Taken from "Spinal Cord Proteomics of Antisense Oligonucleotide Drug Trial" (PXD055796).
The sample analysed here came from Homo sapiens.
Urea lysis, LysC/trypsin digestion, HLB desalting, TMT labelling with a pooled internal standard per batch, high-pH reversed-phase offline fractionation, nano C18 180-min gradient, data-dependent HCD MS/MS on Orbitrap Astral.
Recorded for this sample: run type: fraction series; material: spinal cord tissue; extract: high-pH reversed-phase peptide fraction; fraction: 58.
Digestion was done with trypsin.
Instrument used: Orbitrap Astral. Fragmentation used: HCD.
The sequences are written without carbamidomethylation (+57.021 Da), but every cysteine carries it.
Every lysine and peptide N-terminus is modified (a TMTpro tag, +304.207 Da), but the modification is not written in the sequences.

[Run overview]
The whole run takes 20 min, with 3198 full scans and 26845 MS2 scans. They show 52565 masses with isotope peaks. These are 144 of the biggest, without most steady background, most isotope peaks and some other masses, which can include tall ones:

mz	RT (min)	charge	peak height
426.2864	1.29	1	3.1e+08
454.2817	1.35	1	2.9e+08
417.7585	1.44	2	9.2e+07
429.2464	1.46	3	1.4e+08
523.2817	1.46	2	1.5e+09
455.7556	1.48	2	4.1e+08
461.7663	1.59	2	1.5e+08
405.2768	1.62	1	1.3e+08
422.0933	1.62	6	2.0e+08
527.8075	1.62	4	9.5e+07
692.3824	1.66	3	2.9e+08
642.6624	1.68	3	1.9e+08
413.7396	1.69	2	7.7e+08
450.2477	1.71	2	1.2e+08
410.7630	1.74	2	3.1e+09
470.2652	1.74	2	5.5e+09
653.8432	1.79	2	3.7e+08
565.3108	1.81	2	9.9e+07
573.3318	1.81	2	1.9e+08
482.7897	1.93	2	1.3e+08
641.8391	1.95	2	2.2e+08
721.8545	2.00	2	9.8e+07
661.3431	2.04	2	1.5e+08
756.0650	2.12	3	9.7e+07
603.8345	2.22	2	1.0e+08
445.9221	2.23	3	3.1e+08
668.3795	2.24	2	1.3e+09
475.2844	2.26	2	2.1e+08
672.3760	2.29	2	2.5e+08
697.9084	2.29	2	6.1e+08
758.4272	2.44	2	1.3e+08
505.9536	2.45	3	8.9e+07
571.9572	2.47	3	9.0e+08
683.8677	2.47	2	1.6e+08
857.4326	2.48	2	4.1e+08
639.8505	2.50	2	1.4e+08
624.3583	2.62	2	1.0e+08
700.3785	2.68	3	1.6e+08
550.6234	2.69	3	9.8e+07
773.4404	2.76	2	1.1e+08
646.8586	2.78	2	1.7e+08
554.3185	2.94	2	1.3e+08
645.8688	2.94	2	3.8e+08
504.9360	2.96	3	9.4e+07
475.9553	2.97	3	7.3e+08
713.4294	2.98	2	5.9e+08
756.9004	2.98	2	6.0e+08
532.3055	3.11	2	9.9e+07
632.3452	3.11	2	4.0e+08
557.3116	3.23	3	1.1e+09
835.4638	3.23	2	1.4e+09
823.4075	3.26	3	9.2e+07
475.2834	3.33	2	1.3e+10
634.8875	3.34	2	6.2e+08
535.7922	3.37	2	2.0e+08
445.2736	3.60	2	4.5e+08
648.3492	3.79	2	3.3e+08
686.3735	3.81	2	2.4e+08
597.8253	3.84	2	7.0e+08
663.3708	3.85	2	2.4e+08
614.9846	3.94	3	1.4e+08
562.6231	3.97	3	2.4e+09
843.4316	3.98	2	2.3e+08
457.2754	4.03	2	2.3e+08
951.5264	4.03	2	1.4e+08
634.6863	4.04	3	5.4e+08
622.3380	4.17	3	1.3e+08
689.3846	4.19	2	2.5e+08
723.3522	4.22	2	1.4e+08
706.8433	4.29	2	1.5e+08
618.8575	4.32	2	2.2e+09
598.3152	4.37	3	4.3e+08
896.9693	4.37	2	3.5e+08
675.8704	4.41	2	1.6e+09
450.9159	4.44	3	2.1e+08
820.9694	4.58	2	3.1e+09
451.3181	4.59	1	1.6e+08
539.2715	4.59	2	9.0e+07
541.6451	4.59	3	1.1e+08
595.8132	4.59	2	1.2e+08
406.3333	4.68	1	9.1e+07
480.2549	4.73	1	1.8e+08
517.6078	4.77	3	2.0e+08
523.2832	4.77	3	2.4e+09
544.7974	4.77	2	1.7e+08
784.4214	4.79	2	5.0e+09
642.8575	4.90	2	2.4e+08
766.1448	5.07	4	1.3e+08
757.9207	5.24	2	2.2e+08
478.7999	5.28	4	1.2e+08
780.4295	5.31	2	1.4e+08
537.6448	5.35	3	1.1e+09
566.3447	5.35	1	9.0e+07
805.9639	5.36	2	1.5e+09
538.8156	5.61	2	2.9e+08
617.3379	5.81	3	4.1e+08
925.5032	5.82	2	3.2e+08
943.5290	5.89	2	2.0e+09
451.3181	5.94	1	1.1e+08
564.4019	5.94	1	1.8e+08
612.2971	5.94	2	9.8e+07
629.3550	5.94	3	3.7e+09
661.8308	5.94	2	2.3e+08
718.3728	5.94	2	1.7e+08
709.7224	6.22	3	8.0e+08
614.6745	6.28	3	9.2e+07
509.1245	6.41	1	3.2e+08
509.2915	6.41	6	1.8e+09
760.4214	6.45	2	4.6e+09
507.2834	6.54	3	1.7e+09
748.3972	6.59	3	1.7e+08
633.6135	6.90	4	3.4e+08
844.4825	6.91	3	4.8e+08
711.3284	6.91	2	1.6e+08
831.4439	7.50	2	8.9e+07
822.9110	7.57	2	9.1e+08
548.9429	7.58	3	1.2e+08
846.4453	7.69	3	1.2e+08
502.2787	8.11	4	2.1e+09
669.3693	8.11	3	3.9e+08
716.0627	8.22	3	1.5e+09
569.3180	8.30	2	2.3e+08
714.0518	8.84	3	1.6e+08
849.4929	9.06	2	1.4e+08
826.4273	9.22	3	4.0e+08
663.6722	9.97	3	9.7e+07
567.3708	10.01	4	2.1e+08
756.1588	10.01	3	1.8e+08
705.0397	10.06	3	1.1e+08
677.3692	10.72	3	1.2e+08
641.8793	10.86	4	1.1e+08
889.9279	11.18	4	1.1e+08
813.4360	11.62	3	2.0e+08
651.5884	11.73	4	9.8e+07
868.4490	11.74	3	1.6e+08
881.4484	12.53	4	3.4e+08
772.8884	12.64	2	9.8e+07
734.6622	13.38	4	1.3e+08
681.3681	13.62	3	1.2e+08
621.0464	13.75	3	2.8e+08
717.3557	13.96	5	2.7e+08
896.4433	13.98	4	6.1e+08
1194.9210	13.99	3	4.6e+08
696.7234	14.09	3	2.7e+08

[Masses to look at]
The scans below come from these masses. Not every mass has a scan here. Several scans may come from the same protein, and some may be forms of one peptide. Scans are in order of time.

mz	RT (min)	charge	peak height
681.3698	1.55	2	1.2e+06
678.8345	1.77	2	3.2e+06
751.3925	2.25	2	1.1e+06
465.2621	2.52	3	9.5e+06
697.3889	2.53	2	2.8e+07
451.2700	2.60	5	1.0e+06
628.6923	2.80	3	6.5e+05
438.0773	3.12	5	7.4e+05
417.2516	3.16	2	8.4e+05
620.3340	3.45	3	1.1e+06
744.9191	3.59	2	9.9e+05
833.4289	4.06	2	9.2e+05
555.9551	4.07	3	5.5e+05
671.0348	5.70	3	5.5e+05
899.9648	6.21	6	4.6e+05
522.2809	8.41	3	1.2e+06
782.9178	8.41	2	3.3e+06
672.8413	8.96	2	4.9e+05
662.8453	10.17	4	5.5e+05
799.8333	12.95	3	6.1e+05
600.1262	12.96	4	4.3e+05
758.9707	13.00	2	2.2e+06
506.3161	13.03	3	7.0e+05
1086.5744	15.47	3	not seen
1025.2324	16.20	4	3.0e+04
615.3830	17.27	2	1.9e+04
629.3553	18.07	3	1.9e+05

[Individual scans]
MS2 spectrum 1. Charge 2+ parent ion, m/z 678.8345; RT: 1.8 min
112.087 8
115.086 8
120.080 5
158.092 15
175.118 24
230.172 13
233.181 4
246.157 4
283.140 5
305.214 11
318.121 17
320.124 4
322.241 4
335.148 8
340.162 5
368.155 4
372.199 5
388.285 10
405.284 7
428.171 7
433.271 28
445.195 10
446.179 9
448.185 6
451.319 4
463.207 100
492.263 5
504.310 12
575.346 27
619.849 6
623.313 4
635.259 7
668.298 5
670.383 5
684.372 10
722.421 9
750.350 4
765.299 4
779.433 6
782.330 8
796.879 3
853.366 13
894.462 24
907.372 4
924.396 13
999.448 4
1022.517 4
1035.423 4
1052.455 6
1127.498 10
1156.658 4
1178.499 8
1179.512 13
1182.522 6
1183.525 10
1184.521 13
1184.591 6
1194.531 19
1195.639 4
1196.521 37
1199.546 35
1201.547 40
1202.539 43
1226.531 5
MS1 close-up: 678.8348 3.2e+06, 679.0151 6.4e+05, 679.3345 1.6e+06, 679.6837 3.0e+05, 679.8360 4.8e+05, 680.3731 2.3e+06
Interpretation: QAAFGDQCR (prob. 99%)
Assigned peaks:
y1: 175.12
y2: 335.15
y3: 463.21
y5: 635.26
y6: 782.33
y7: 853.37
y8: 924.40
b1: 433.27
b2: 504.31
b3: 575.35
b4: 722.42
b5: 779.43
b6: 894.46
b7: 1022.52
y1-NH3: 158.09
y2-NH3: 318.12
y3-H2O: 445.20
y3-NH3: 446.18
y6-NH3: 765.30
y8-NH3: 907.37
a1: 405.28
FGD internal: 320.12
FGDQ internal: 448.19
imm(R-NH3): 112.09
imm(F): 120.08
intact tag: 305.21

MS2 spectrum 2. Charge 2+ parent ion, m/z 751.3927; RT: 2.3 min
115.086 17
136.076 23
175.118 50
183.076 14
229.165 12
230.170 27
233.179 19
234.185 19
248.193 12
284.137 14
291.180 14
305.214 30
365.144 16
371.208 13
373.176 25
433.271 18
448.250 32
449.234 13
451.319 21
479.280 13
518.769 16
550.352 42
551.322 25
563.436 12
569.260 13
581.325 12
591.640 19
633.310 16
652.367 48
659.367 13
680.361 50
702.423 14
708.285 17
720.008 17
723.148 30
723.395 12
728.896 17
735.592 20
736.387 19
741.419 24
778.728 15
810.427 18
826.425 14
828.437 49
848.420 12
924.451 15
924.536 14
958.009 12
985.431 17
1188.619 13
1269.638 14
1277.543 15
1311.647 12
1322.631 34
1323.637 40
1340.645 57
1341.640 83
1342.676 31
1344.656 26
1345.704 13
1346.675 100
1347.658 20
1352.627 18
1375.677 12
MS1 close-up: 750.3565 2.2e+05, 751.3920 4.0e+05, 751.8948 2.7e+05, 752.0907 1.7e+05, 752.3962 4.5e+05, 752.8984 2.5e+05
Interpretation: SSVYSPESSVR (prob. 99%)
Assigned peaks:
y1: 175.12
y4: 448.25
y8: 924.45
b2: 479.28
b4: 741.42
b5: 828.44
b4-H2O: 723.40
b5-H2O: 810.43
a3: 550.35
imm(Y): 136.08
intact tag: 305.21

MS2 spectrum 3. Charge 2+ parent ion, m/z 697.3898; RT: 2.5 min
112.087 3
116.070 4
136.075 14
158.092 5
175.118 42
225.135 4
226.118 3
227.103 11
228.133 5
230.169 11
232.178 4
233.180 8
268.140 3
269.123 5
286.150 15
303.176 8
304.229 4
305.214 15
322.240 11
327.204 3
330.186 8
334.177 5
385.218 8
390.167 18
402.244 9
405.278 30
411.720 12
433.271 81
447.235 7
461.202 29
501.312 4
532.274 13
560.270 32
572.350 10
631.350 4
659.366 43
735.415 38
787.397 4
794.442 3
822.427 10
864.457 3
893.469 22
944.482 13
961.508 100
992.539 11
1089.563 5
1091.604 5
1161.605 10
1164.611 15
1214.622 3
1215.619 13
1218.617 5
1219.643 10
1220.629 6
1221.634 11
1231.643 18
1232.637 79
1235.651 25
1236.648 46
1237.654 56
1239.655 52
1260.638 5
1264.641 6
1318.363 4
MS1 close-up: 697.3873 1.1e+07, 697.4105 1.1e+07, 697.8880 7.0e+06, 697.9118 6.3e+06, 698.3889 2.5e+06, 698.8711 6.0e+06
Interpretation: QPEYAVVQR (prob. 99%)
Assigned peaks:
y1: 175.12
y2: 303.18
y3: 402.24
y4: 501.31
y5: 572.35
y6: 735.42
y7: 864.46
y8: 961.51
b1: 433.27
b3: 659.37
b4: 822.43
b5: 893.47
b6: 992.54
b7: 1091.60
y1-NH3: 158.09
y2-NH3: 286.15
y3-NH3: 385.22
y8-NH3: 944.48
a1: 405.28
PE internal: 227.10
VQ internal: 228.13
VVQ internal: 327.20
YAV internal: 334.18
PEY internal: 390.17
PEYA internal: 461.20
PEYAV internal: 560.27
imm(R-NH3): 112.09
imm(Y): 136.08
intact tag: 305.21

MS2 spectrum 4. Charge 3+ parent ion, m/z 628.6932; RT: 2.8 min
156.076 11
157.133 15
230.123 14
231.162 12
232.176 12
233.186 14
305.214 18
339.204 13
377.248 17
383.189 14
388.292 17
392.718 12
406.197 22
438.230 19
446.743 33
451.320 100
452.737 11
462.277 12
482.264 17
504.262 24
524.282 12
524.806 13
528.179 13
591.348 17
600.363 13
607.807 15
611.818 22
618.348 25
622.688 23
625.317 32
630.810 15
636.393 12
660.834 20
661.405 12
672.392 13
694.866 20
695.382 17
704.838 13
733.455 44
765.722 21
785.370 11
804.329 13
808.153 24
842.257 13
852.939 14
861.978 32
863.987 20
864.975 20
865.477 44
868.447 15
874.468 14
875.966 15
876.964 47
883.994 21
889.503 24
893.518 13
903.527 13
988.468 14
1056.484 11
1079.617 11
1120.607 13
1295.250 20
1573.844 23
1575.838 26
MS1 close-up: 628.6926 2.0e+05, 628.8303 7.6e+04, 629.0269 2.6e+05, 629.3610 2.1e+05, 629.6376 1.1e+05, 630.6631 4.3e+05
Interpretation: RESQSVEEALK (prob. 99%)
Assigned peaks:
y1: 451.32
y5: 893.52
y7: 1079.62
b1²⁺: 231.16
b3²⁺: 339.20
b5²⁺: 446.74
b7: 1120.61
b8²⁺: 625.32
b9²⁺: 660.83
b5-H2O: 874.47
b5-NH3²⁺: 438.23
precursor-H2O³⁺: 622.69
intact tag: 305.21

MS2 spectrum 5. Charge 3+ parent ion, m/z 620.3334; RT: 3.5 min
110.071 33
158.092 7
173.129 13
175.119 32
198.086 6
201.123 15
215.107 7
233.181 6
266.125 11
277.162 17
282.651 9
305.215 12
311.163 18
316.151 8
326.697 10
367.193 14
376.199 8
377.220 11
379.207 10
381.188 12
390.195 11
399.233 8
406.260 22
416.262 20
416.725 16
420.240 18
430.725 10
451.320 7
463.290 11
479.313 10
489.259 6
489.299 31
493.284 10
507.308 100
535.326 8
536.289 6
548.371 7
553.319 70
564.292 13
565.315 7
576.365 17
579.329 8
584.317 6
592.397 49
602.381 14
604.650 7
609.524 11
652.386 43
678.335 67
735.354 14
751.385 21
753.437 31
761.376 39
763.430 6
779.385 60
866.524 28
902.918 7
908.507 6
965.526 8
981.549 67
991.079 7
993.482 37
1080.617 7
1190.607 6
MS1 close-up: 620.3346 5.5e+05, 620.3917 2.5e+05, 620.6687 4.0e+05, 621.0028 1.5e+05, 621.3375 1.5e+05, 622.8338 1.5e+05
Interpretation: DSGGGTVDLTVHQIR (prob. 99%)
Assigned peaks:
y1: 175.12
y3: 416.26
y4: 553.32
y4²⁺: 277.16
y5: 652.39
y5²⁺: 326.70
y6: 753.44
y6²⁺: 377.22
y7: 866.52
y8: 981.55
y9: 1080.62
b1: 420.24
b3: 564.29
b5: 678.34
b6: 779.39
b8: 993.48
y1-NH3: 158.09
y3-NH3: 399.23
y4-NH3: 536.29
b2-H2O: 489.26
b6-H2O: 761.38
a6: 751.39
TV-CO internal: 173.13
TV internal: 201.12
HQ internal: 266.13
TVD internal: 316.15
HQI internal: 379.21
imm(H): 110.07
intact tag: 305.22

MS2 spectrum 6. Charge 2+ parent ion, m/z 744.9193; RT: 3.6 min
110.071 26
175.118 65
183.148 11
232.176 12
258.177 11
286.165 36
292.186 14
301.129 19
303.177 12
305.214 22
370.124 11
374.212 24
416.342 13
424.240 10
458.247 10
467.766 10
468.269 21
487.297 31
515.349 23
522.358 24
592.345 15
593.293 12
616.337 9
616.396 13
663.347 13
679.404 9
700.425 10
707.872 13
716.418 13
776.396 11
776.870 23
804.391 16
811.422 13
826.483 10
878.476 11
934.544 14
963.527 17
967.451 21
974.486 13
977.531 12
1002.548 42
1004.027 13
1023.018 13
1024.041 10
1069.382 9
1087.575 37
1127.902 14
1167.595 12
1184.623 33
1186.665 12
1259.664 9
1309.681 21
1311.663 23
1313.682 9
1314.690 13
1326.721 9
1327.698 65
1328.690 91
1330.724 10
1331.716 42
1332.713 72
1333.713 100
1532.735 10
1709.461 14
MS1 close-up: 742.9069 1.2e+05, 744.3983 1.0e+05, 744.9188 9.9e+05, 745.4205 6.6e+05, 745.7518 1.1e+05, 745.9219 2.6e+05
Interpretation: PLTQEEIAQR (prob. 99%)
Assigned peaks:
y1: 175.12
y2: 303.18
y3: 374.21
y4: 487.30
y5: 616.34
y8: 974.49
y9: 1087.58
b2: 515.35
b3: 616.40
b6: 1002.55
b8: 1186.67
intact tag: 305.21

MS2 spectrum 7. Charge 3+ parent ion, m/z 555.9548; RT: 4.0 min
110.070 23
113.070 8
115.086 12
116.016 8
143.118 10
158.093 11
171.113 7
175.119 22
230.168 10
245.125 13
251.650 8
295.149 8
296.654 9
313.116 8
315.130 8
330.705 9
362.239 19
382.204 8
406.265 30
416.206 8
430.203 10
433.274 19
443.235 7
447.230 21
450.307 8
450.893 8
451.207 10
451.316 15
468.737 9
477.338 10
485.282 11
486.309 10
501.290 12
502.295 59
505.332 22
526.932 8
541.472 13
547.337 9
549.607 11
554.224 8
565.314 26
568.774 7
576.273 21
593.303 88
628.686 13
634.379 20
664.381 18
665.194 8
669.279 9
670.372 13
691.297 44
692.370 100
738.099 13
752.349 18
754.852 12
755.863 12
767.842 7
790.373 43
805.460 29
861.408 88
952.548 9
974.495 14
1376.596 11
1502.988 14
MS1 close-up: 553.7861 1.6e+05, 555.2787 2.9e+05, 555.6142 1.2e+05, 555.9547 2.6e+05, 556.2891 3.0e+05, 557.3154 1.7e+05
Interpretation: GACVLAVDENASR (prob. 99%)
Assigned peaks:
y1: 175.12
y4: 447.23
y5: 576.27
y6: 691.30
y7: 790.37
y8: 861.41
y9: 974.50
b1: 362.24
b2: 433.27
b3: 593.30
b4: 692.37
b5: 805.46
y1-NH3: 158.09
y2-NH3: 245.13
y4-NH3: 430.20
a3: 565.31
a4: 664.38
AV-CO internal: 143.12
AV internal: 171.11
ENA internal: 315.13

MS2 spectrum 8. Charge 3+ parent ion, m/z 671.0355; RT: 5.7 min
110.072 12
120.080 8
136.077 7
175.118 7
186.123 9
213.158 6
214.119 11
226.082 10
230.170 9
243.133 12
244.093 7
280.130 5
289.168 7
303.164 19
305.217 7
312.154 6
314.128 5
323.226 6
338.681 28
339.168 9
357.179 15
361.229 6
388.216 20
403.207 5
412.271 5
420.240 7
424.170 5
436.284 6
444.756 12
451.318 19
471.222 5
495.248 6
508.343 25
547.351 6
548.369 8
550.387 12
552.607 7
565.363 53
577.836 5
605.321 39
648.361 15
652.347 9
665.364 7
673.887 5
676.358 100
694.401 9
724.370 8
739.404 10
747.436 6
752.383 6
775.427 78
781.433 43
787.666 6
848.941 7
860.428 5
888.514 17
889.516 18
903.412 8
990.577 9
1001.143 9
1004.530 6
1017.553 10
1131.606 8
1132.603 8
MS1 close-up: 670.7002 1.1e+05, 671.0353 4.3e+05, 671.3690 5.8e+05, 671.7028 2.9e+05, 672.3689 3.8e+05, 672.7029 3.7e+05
Interpretation: DGQAVLENVSEGGK (prob. 99%)
Assigned peaks:
y1: 451.32
y2: 508.34
y3: 565.36
y4: 694.40
y5: 781.43
b1: 420.24
b3: 605.32
b4: 676.36
b5: 775.43
b6: 888.51
b7: 1017.55
b8: 1131.61
y3-H2O: 547.35
a4: 648.36
a5: 747.44
precursor-NH3³⁺: 665.36
NV-CO internal: 186.12
VL internal: 213.16
NV internal: 214.12
EN-H2O internal: 226.08
LE internal: 243.13
EN internal: 244.09
LEN-H2O internal: 339.17
LEN internal: 357.18
intact tag: 305.22
b6+i: 889.52
b8+i: 1132.60

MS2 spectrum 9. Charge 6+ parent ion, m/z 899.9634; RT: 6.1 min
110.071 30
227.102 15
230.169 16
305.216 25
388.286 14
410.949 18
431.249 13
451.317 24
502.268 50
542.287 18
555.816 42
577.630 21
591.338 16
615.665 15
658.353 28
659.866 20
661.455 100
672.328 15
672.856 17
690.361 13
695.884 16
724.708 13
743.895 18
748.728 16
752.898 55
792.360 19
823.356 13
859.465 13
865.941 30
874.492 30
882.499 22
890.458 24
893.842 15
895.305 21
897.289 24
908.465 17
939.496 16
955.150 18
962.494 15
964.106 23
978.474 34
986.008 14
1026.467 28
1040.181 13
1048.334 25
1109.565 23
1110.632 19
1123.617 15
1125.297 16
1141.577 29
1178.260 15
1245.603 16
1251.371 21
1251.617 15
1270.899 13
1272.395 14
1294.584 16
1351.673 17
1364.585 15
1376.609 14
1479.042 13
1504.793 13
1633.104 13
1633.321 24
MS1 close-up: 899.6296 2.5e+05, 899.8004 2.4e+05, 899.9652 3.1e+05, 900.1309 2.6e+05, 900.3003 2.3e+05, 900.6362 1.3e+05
Interpretation: EKEDAHADPEIQPMKEDDGTFGEYSDAEDHKPLK via the M+2 peak (prob. 85%); else other (prob. 15%)
Assigned peaks:
y1: 451.32
y3: 661.46
y5³⁺: 410.95
y10²⁺: 874.49
y14³⁺: 748.73
b4: 1110.63
b4²⁺: 555.82
b5²⁺: 591.34
b6²⁺: 659.87
b8: 1504.79
b8²⁺: 752.90
b8³⁺: 502.27
b10²⁺: 865.94
b10³⁺: 577.63
b13³⁺: 690.36
b8-H2O²⁺: 743.90
imm(H): 110.07
intact tag: 305.22

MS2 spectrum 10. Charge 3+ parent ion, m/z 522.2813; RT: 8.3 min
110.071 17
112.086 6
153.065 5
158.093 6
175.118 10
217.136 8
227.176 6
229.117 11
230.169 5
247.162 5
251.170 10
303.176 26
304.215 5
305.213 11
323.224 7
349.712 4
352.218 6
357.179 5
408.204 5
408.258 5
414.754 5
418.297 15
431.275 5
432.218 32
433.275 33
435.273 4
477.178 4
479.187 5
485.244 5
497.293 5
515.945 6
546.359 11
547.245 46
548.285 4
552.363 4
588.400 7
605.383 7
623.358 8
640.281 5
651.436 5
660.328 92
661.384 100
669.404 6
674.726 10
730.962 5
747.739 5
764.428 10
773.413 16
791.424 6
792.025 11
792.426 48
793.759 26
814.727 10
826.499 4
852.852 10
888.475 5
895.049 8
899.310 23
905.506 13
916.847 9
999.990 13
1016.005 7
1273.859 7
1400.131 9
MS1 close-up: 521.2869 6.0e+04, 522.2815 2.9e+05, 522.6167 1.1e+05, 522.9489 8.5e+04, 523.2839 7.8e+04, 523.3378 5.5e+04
Interpretation: QLDMILDEQR (prob. 99%)
Assigned peaks:
y1: 175.12
y2: 303.18
y3: 432.22
y4: 547.25
y5: 660.33
y6: 773.41
b1: 433.28
b2: 546.36
b3: 661.38
b4: 792.43
b5: 905.51
y1-NH3: 158.09
b5-NH3: 888.48
a4: 764.43
IL internal: 227.18
LD internal: 229.12
imm(R-NH3): 112.09
intact tag: 305.21

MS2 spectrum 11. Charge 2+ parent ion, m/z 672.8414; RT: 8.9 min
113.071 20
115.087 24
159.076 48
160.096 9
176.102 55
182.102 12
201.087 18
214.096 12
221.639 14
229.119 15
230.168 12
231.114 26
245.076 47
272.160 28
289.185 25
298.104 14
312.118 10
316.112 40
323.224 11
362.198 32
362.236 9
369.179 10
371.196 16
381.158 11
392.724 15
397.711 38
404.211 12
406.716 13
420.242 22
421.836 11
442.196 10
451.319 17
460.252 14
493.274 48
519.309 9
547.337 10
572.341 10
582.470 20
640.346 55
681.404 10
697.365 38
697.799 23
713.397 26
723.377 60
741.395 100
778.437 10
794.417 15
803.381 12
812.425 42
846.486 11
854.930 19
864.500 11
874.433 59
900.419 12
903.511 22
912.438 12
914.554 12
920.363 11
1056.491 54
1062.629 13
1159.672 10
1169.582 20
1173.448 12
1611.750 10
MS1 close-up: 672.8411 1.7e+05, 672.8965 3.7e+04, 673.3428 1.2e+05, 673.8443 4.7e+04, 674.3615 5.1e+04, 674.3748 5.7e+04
Interpretation: GMFTAEDLR(+0.98) (prob. 90%)
Assigned peaks:
y1: 176.10
y2: 289.19
y3: 404.21
b1: 362.24
b2: 493.27
b3: 640.35
b4: 741.40
b5: 812.43
b7: 1056.49
b8: 1169.58
y1-NH3: 159.08
y2-NH3: 272.16
b4-H2O: 723.38
b5-H2O: 794.42
a4: 713.40
AED-H2O internal: 298.10
AED internal: 316.11

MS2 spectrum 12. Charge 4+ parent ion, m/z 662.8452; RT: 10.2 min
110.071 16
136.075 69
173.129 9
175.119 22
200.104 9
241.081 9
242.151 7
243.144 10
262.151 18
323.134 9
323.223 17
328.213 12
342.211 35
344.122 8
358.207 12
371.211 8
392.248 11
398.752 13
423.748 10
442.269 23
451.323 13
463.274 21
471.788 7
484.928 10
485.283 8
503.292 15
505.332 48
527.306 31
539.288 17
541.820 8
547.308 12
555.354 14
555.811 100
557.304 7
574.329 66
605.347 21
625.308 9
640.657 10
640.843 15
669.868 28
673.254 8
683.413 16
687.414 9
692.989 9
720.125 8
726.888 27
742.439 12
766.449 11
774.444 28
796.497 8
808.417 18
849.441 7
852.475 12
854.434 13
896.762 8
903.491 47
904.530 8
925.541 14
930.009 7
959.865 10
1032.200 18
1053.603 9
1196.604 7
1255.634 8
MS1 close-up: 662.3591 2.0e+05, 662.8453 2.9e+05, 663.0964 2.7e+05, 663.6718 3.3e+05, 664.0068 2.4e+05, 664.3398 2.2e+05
Interpretation: HLQLEQGVENYEESIAQLSR via the M+1 peak (prob. 99%)
Assigned peaks:
y1: 175.12
y2: 262.15
y4: 503.29
y5: 574.33
y6: 687.41
y7: 774.44
y8: 903.49
b1: 442.27
b2: 555.35
b3: 683.41
b3²⁺: 342.21
b4: 796.50
b4²⁺: 398.75
b5: 925.54
b5²⁺: 463.27
b6: 1053.60
b6²⁺: 527.31
b7²⁺: 555.81
b8²⁺: 605.35
b9²⁺: 669.87
b10²⁺: 726.89
b11²⁺: 808.42
y3-NH3: 358.21
y4-H2O: 485.28
y4-H2O²⁺: 243.14
y5-NH3: 557.30
b7-NH3²⁺: 547.31
AQ internal: 200.10
LQ internal: 242.15
imm(H): 110.07
imm(Y): 136.08

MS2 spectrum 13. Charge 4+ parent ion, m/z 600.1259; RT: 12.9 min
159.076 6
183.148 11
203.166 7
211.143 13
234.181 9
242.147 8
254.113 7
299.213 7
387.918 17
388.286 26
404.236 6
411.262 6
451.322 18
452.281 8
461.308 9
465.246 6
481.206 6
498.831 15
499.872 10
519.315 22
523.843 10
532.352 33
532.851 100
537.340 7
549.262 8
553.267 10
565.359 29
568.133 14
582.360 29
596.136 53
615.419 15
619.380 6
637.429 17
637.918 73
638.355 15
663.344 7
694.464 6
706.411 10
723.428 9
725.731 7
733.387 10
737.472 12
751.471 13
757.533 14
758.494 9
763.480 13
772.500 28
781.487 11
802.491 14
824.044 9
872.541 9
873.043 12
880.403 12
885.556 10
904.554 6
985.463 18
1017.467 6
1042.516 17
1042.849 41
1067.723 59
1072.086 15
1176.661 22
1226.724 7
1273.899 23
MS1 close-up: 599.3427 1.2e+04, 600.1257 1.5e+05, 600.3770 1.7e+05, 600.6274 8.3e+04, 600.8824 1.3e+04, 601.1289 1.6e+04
Interpretation: VDLKPLLSSLSANK (prob. 99%)
Assigned peaks:
y1: 451.32
y2: 565.36
y4: 723.43
b2: 519.32
b4²⁺: 532.85
b6²⁺: 637.92
b7²⁺: 694.46
b9²⁺: 781.49
y3-NH3: 619.38
y4-NH3: 706.41
b4-H2O²⁺: 523.84
b9-H2O²⁺: 772.50
b11-H2O²⁺: 872.54
b11-NH3²⁺: 873.04
PLLS internal: 411.26

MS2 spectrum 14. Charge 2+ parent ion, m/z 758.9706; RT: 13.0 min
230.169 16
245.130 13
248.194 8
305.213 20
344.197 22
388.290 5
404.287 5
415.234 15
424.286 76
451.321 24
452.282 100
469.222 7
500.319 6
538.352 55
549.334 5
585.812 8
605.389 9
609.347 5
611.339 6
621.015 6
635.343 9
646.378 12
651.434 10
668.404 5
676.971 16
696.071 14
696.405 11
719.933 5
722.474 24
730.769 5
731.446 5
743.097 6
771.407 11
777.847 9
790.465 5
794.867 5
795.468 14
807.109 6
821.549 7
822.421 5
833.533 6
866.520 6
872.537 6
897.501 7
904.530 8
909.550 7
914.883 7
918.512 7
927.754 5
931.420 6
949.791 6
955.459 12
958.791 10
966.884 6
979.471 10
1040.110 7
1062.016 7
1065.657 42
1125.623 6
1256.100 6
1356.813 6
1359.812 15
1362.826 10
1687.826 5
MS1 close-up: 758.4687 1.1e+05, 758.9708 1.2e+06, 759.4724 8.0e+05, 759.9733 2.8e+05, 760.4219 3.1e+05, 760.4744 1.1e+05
Interpretation: FPFVALSK (prob. 99%)
Assigned peaks:
y1: 451.32
y2: 538.35
y3: 651.43
y4: 722.47
y5: 821.55
y7: 1065.66
b1: 452.28
b2: 549.33
b3: 696.41
b4: 795.47
b5: 866.52
a1: 424.29
a3: 668.40
PF internal: 245.13
PFV internal: 344.20
PFVA internal: 415.23
intact tag: 305.21

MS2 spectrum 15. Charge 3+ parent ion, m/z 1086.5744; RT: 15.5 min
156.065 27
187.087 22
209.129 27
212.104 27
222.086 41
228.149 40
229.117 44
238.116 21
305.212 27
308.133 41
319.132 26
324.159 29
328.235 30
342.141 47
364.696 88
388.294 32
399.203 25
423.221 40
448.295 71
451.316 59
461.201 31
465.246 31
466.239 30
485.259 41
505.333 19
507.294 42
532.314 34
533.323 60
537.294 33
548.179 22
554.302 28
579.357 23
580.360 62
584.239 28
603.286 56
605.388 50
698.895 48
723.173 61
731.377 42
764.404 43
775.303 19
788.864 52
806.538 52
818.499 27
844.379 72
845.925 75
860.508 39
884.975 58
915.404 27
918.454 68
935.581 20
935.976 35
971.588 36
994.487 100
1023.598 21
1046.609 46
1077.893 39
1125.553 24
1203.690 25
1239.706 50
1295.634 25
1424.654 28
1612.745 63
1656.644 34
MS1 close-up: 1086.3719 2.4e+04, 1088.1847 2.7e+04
Interpretation: LSN(+0.98)GSIDSTDETSQIVELQELLEK (prob. 85%); else other (prob. 15%)
Assigned peaks:
y1: 451.32
y2: 580.36
y4: 806.54
y5: 935.58
y6²⁺: 532.31
b2: 505.33
b5: 764.40
b10: 1295.63
b11: 1424.65
b13: 1612.75
y6-NH3: 1046.61
intact tag: 305.21

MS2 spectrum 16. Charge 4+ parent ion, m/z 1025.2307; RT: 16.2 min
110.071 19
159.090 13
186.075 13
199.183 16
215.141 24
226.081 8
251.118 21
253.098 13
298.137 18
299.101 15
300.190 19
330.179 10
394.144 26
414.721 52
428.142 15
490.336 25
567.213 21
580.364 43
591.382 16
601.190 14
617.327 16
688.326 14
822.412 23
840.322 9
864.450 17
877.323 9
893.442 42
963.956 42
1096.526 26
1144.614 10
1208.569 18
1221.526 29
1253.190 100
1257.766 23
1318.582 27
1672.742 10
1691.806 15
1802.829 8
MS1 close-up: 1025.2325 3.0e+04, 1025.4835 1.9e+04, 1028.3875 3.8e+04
Interpretation: TQCQAWEELEDQLPNFLEELPDCPCTLTQAR via the M+2 peak (prob. 60%); else other (prob. 40%)
Assigned peaks:
y10: 1221.53
y11: 1318.58
y15: 1802.83
b4: 822.41
b5: 893.44
b7: 1208.57
y14-NH3: 1672.74
imm(W): 159.09

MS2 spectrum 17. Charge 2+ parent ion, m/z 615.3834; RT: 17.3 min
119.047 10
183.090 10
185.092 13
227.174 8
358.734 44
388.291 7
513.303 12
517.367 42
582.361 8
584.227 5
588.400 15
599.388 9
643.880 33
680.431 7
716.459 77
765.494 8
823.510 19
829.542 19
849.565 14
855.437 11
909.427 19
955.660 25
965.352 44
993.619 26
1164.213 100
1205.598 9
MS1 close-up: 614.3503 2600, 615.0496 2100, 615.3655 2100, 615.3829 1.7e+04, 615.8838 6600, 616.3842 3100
Interpretation: unassigned

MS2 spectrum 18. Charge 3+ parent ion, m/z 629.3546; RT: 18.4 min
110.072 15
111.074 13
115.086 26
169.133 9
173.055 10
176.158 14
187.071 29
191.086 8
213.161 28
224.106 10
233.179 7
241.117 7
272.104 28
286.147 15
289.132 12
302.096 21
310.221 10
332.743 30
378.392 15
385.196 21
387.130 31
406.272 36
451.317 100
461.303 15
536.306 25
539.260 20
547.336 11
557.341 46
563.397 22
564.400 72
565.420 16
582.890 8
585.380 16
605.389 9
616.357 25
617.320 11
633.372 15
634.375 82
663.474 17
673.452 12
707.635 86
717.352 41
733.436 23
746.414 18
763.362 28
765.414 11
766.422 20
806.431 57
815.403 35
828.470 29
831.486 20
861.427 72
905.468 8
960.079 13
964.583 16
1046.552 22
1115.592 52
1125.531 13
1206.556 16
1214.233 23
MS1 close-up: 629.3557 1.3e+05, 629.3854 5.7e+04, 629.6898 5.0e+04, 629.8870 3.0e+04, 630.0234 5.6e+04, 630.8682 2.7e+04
Interpretation: unassigned

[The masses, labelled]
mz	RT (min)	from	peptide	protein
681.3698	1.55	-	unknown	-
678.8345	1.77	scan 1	QAAFGDQCR	HSPA12A
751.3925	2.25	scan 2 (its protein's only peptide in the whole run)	SSVYSPESSVR	PPIP5K1 (rests on one peptide)
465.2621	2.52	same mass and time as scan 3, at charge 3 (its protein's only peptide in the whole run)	QPEYAVVQR	NRCAM (rests on one peptide)
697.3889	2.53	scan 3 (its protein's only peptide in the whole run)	QPEYAVVQR	NRCAM (rests on one peptide)
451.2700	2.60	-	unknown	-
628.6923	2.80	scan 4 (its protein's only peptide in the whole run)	RESQSVEEALK	GMPS (rests on one peptide)
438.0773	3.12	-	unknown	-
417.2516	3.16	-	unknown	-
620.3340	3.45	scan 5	DSGGGTVDLTVHQIR	HSPA12A
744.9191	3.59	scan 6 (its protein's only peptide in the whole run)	PLTQEEIAQR	EFL1 (rests on one peptide)
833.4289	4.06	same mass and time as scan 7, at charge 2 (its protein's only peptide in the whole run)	GACVLAVDENASR	ANKRD44 (rests on one peptide)
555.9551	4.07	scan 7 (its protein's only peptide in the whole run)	GACVLAVDENASR	ANKRD44 (rests on one peptide)
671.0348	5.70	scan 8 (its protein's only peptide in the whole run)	DGQAVLENVSEGGK	RENBP (rests on one peptide)
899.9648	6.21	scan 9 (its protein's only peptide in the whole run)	EKEDAHADPEIQPMKEDDGTFGEYSDAEDHKPLK via the M+2 peak	NRCAM (rests on one peptide)
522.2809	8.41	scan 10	QLDMILDEQR	LMAN1
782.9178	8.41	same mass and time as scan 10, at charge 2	QLDMILDEQR	LMAN1
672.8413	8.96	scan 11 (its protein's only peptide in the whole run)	GMFTAEDLR(+0.98)	ATP6V1F (rests on one peptide)
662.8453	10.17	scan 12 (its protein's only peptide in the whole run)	HLQLEQGVENYEESIAQLSR via the M+1 peak	SPTBN4 (rests on one peptide)
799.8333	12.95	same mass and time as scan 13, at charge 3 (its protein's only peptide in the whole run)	VDLKPLLSSLSANK	EIF4ENIF1 (rests on one peptide)
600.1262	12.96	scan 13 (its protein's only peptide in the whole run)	VDLKPLLSSLSANK	EIF4ENIF1 (rests on one peptide)
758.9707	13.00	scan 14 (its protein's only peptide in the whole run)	FPFVALSK	ALPL (rests on one peptide)
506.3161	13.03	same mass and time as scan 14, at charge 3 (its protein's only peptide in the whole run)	FPFVALSK	ALPL (rests on one peptide)
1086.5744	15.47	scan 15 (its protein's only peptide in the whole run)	LSN(+0.98)GSIDSTDETSQIVELQELLEK	PPFIA2 (rests on one peptide)
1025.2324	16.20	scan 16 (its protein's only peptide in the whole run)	TQCQAWEELEDQLPNFLEELPDCPCTLTQAR via the M+2 peak (uncertain)	SUSD2, if the peptide is right (rests on one peptide)
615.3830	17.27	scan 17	unknown	-
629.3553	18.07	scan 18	unknown	-

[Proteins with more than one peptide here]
- Scans 1 and 5: 2 peptides of Heat shock 70 kDa protein 12A (HSPA12A, O43301). These scans cover residues 315-329 and 495-503 of its 675 residues.
- Scans 3 and 9: 2 peptides of Neuronal cell adhesion molecule (NRCAM, Q92823). These scans cover residues 551-559 and 1202-1235 of its 1304 residues.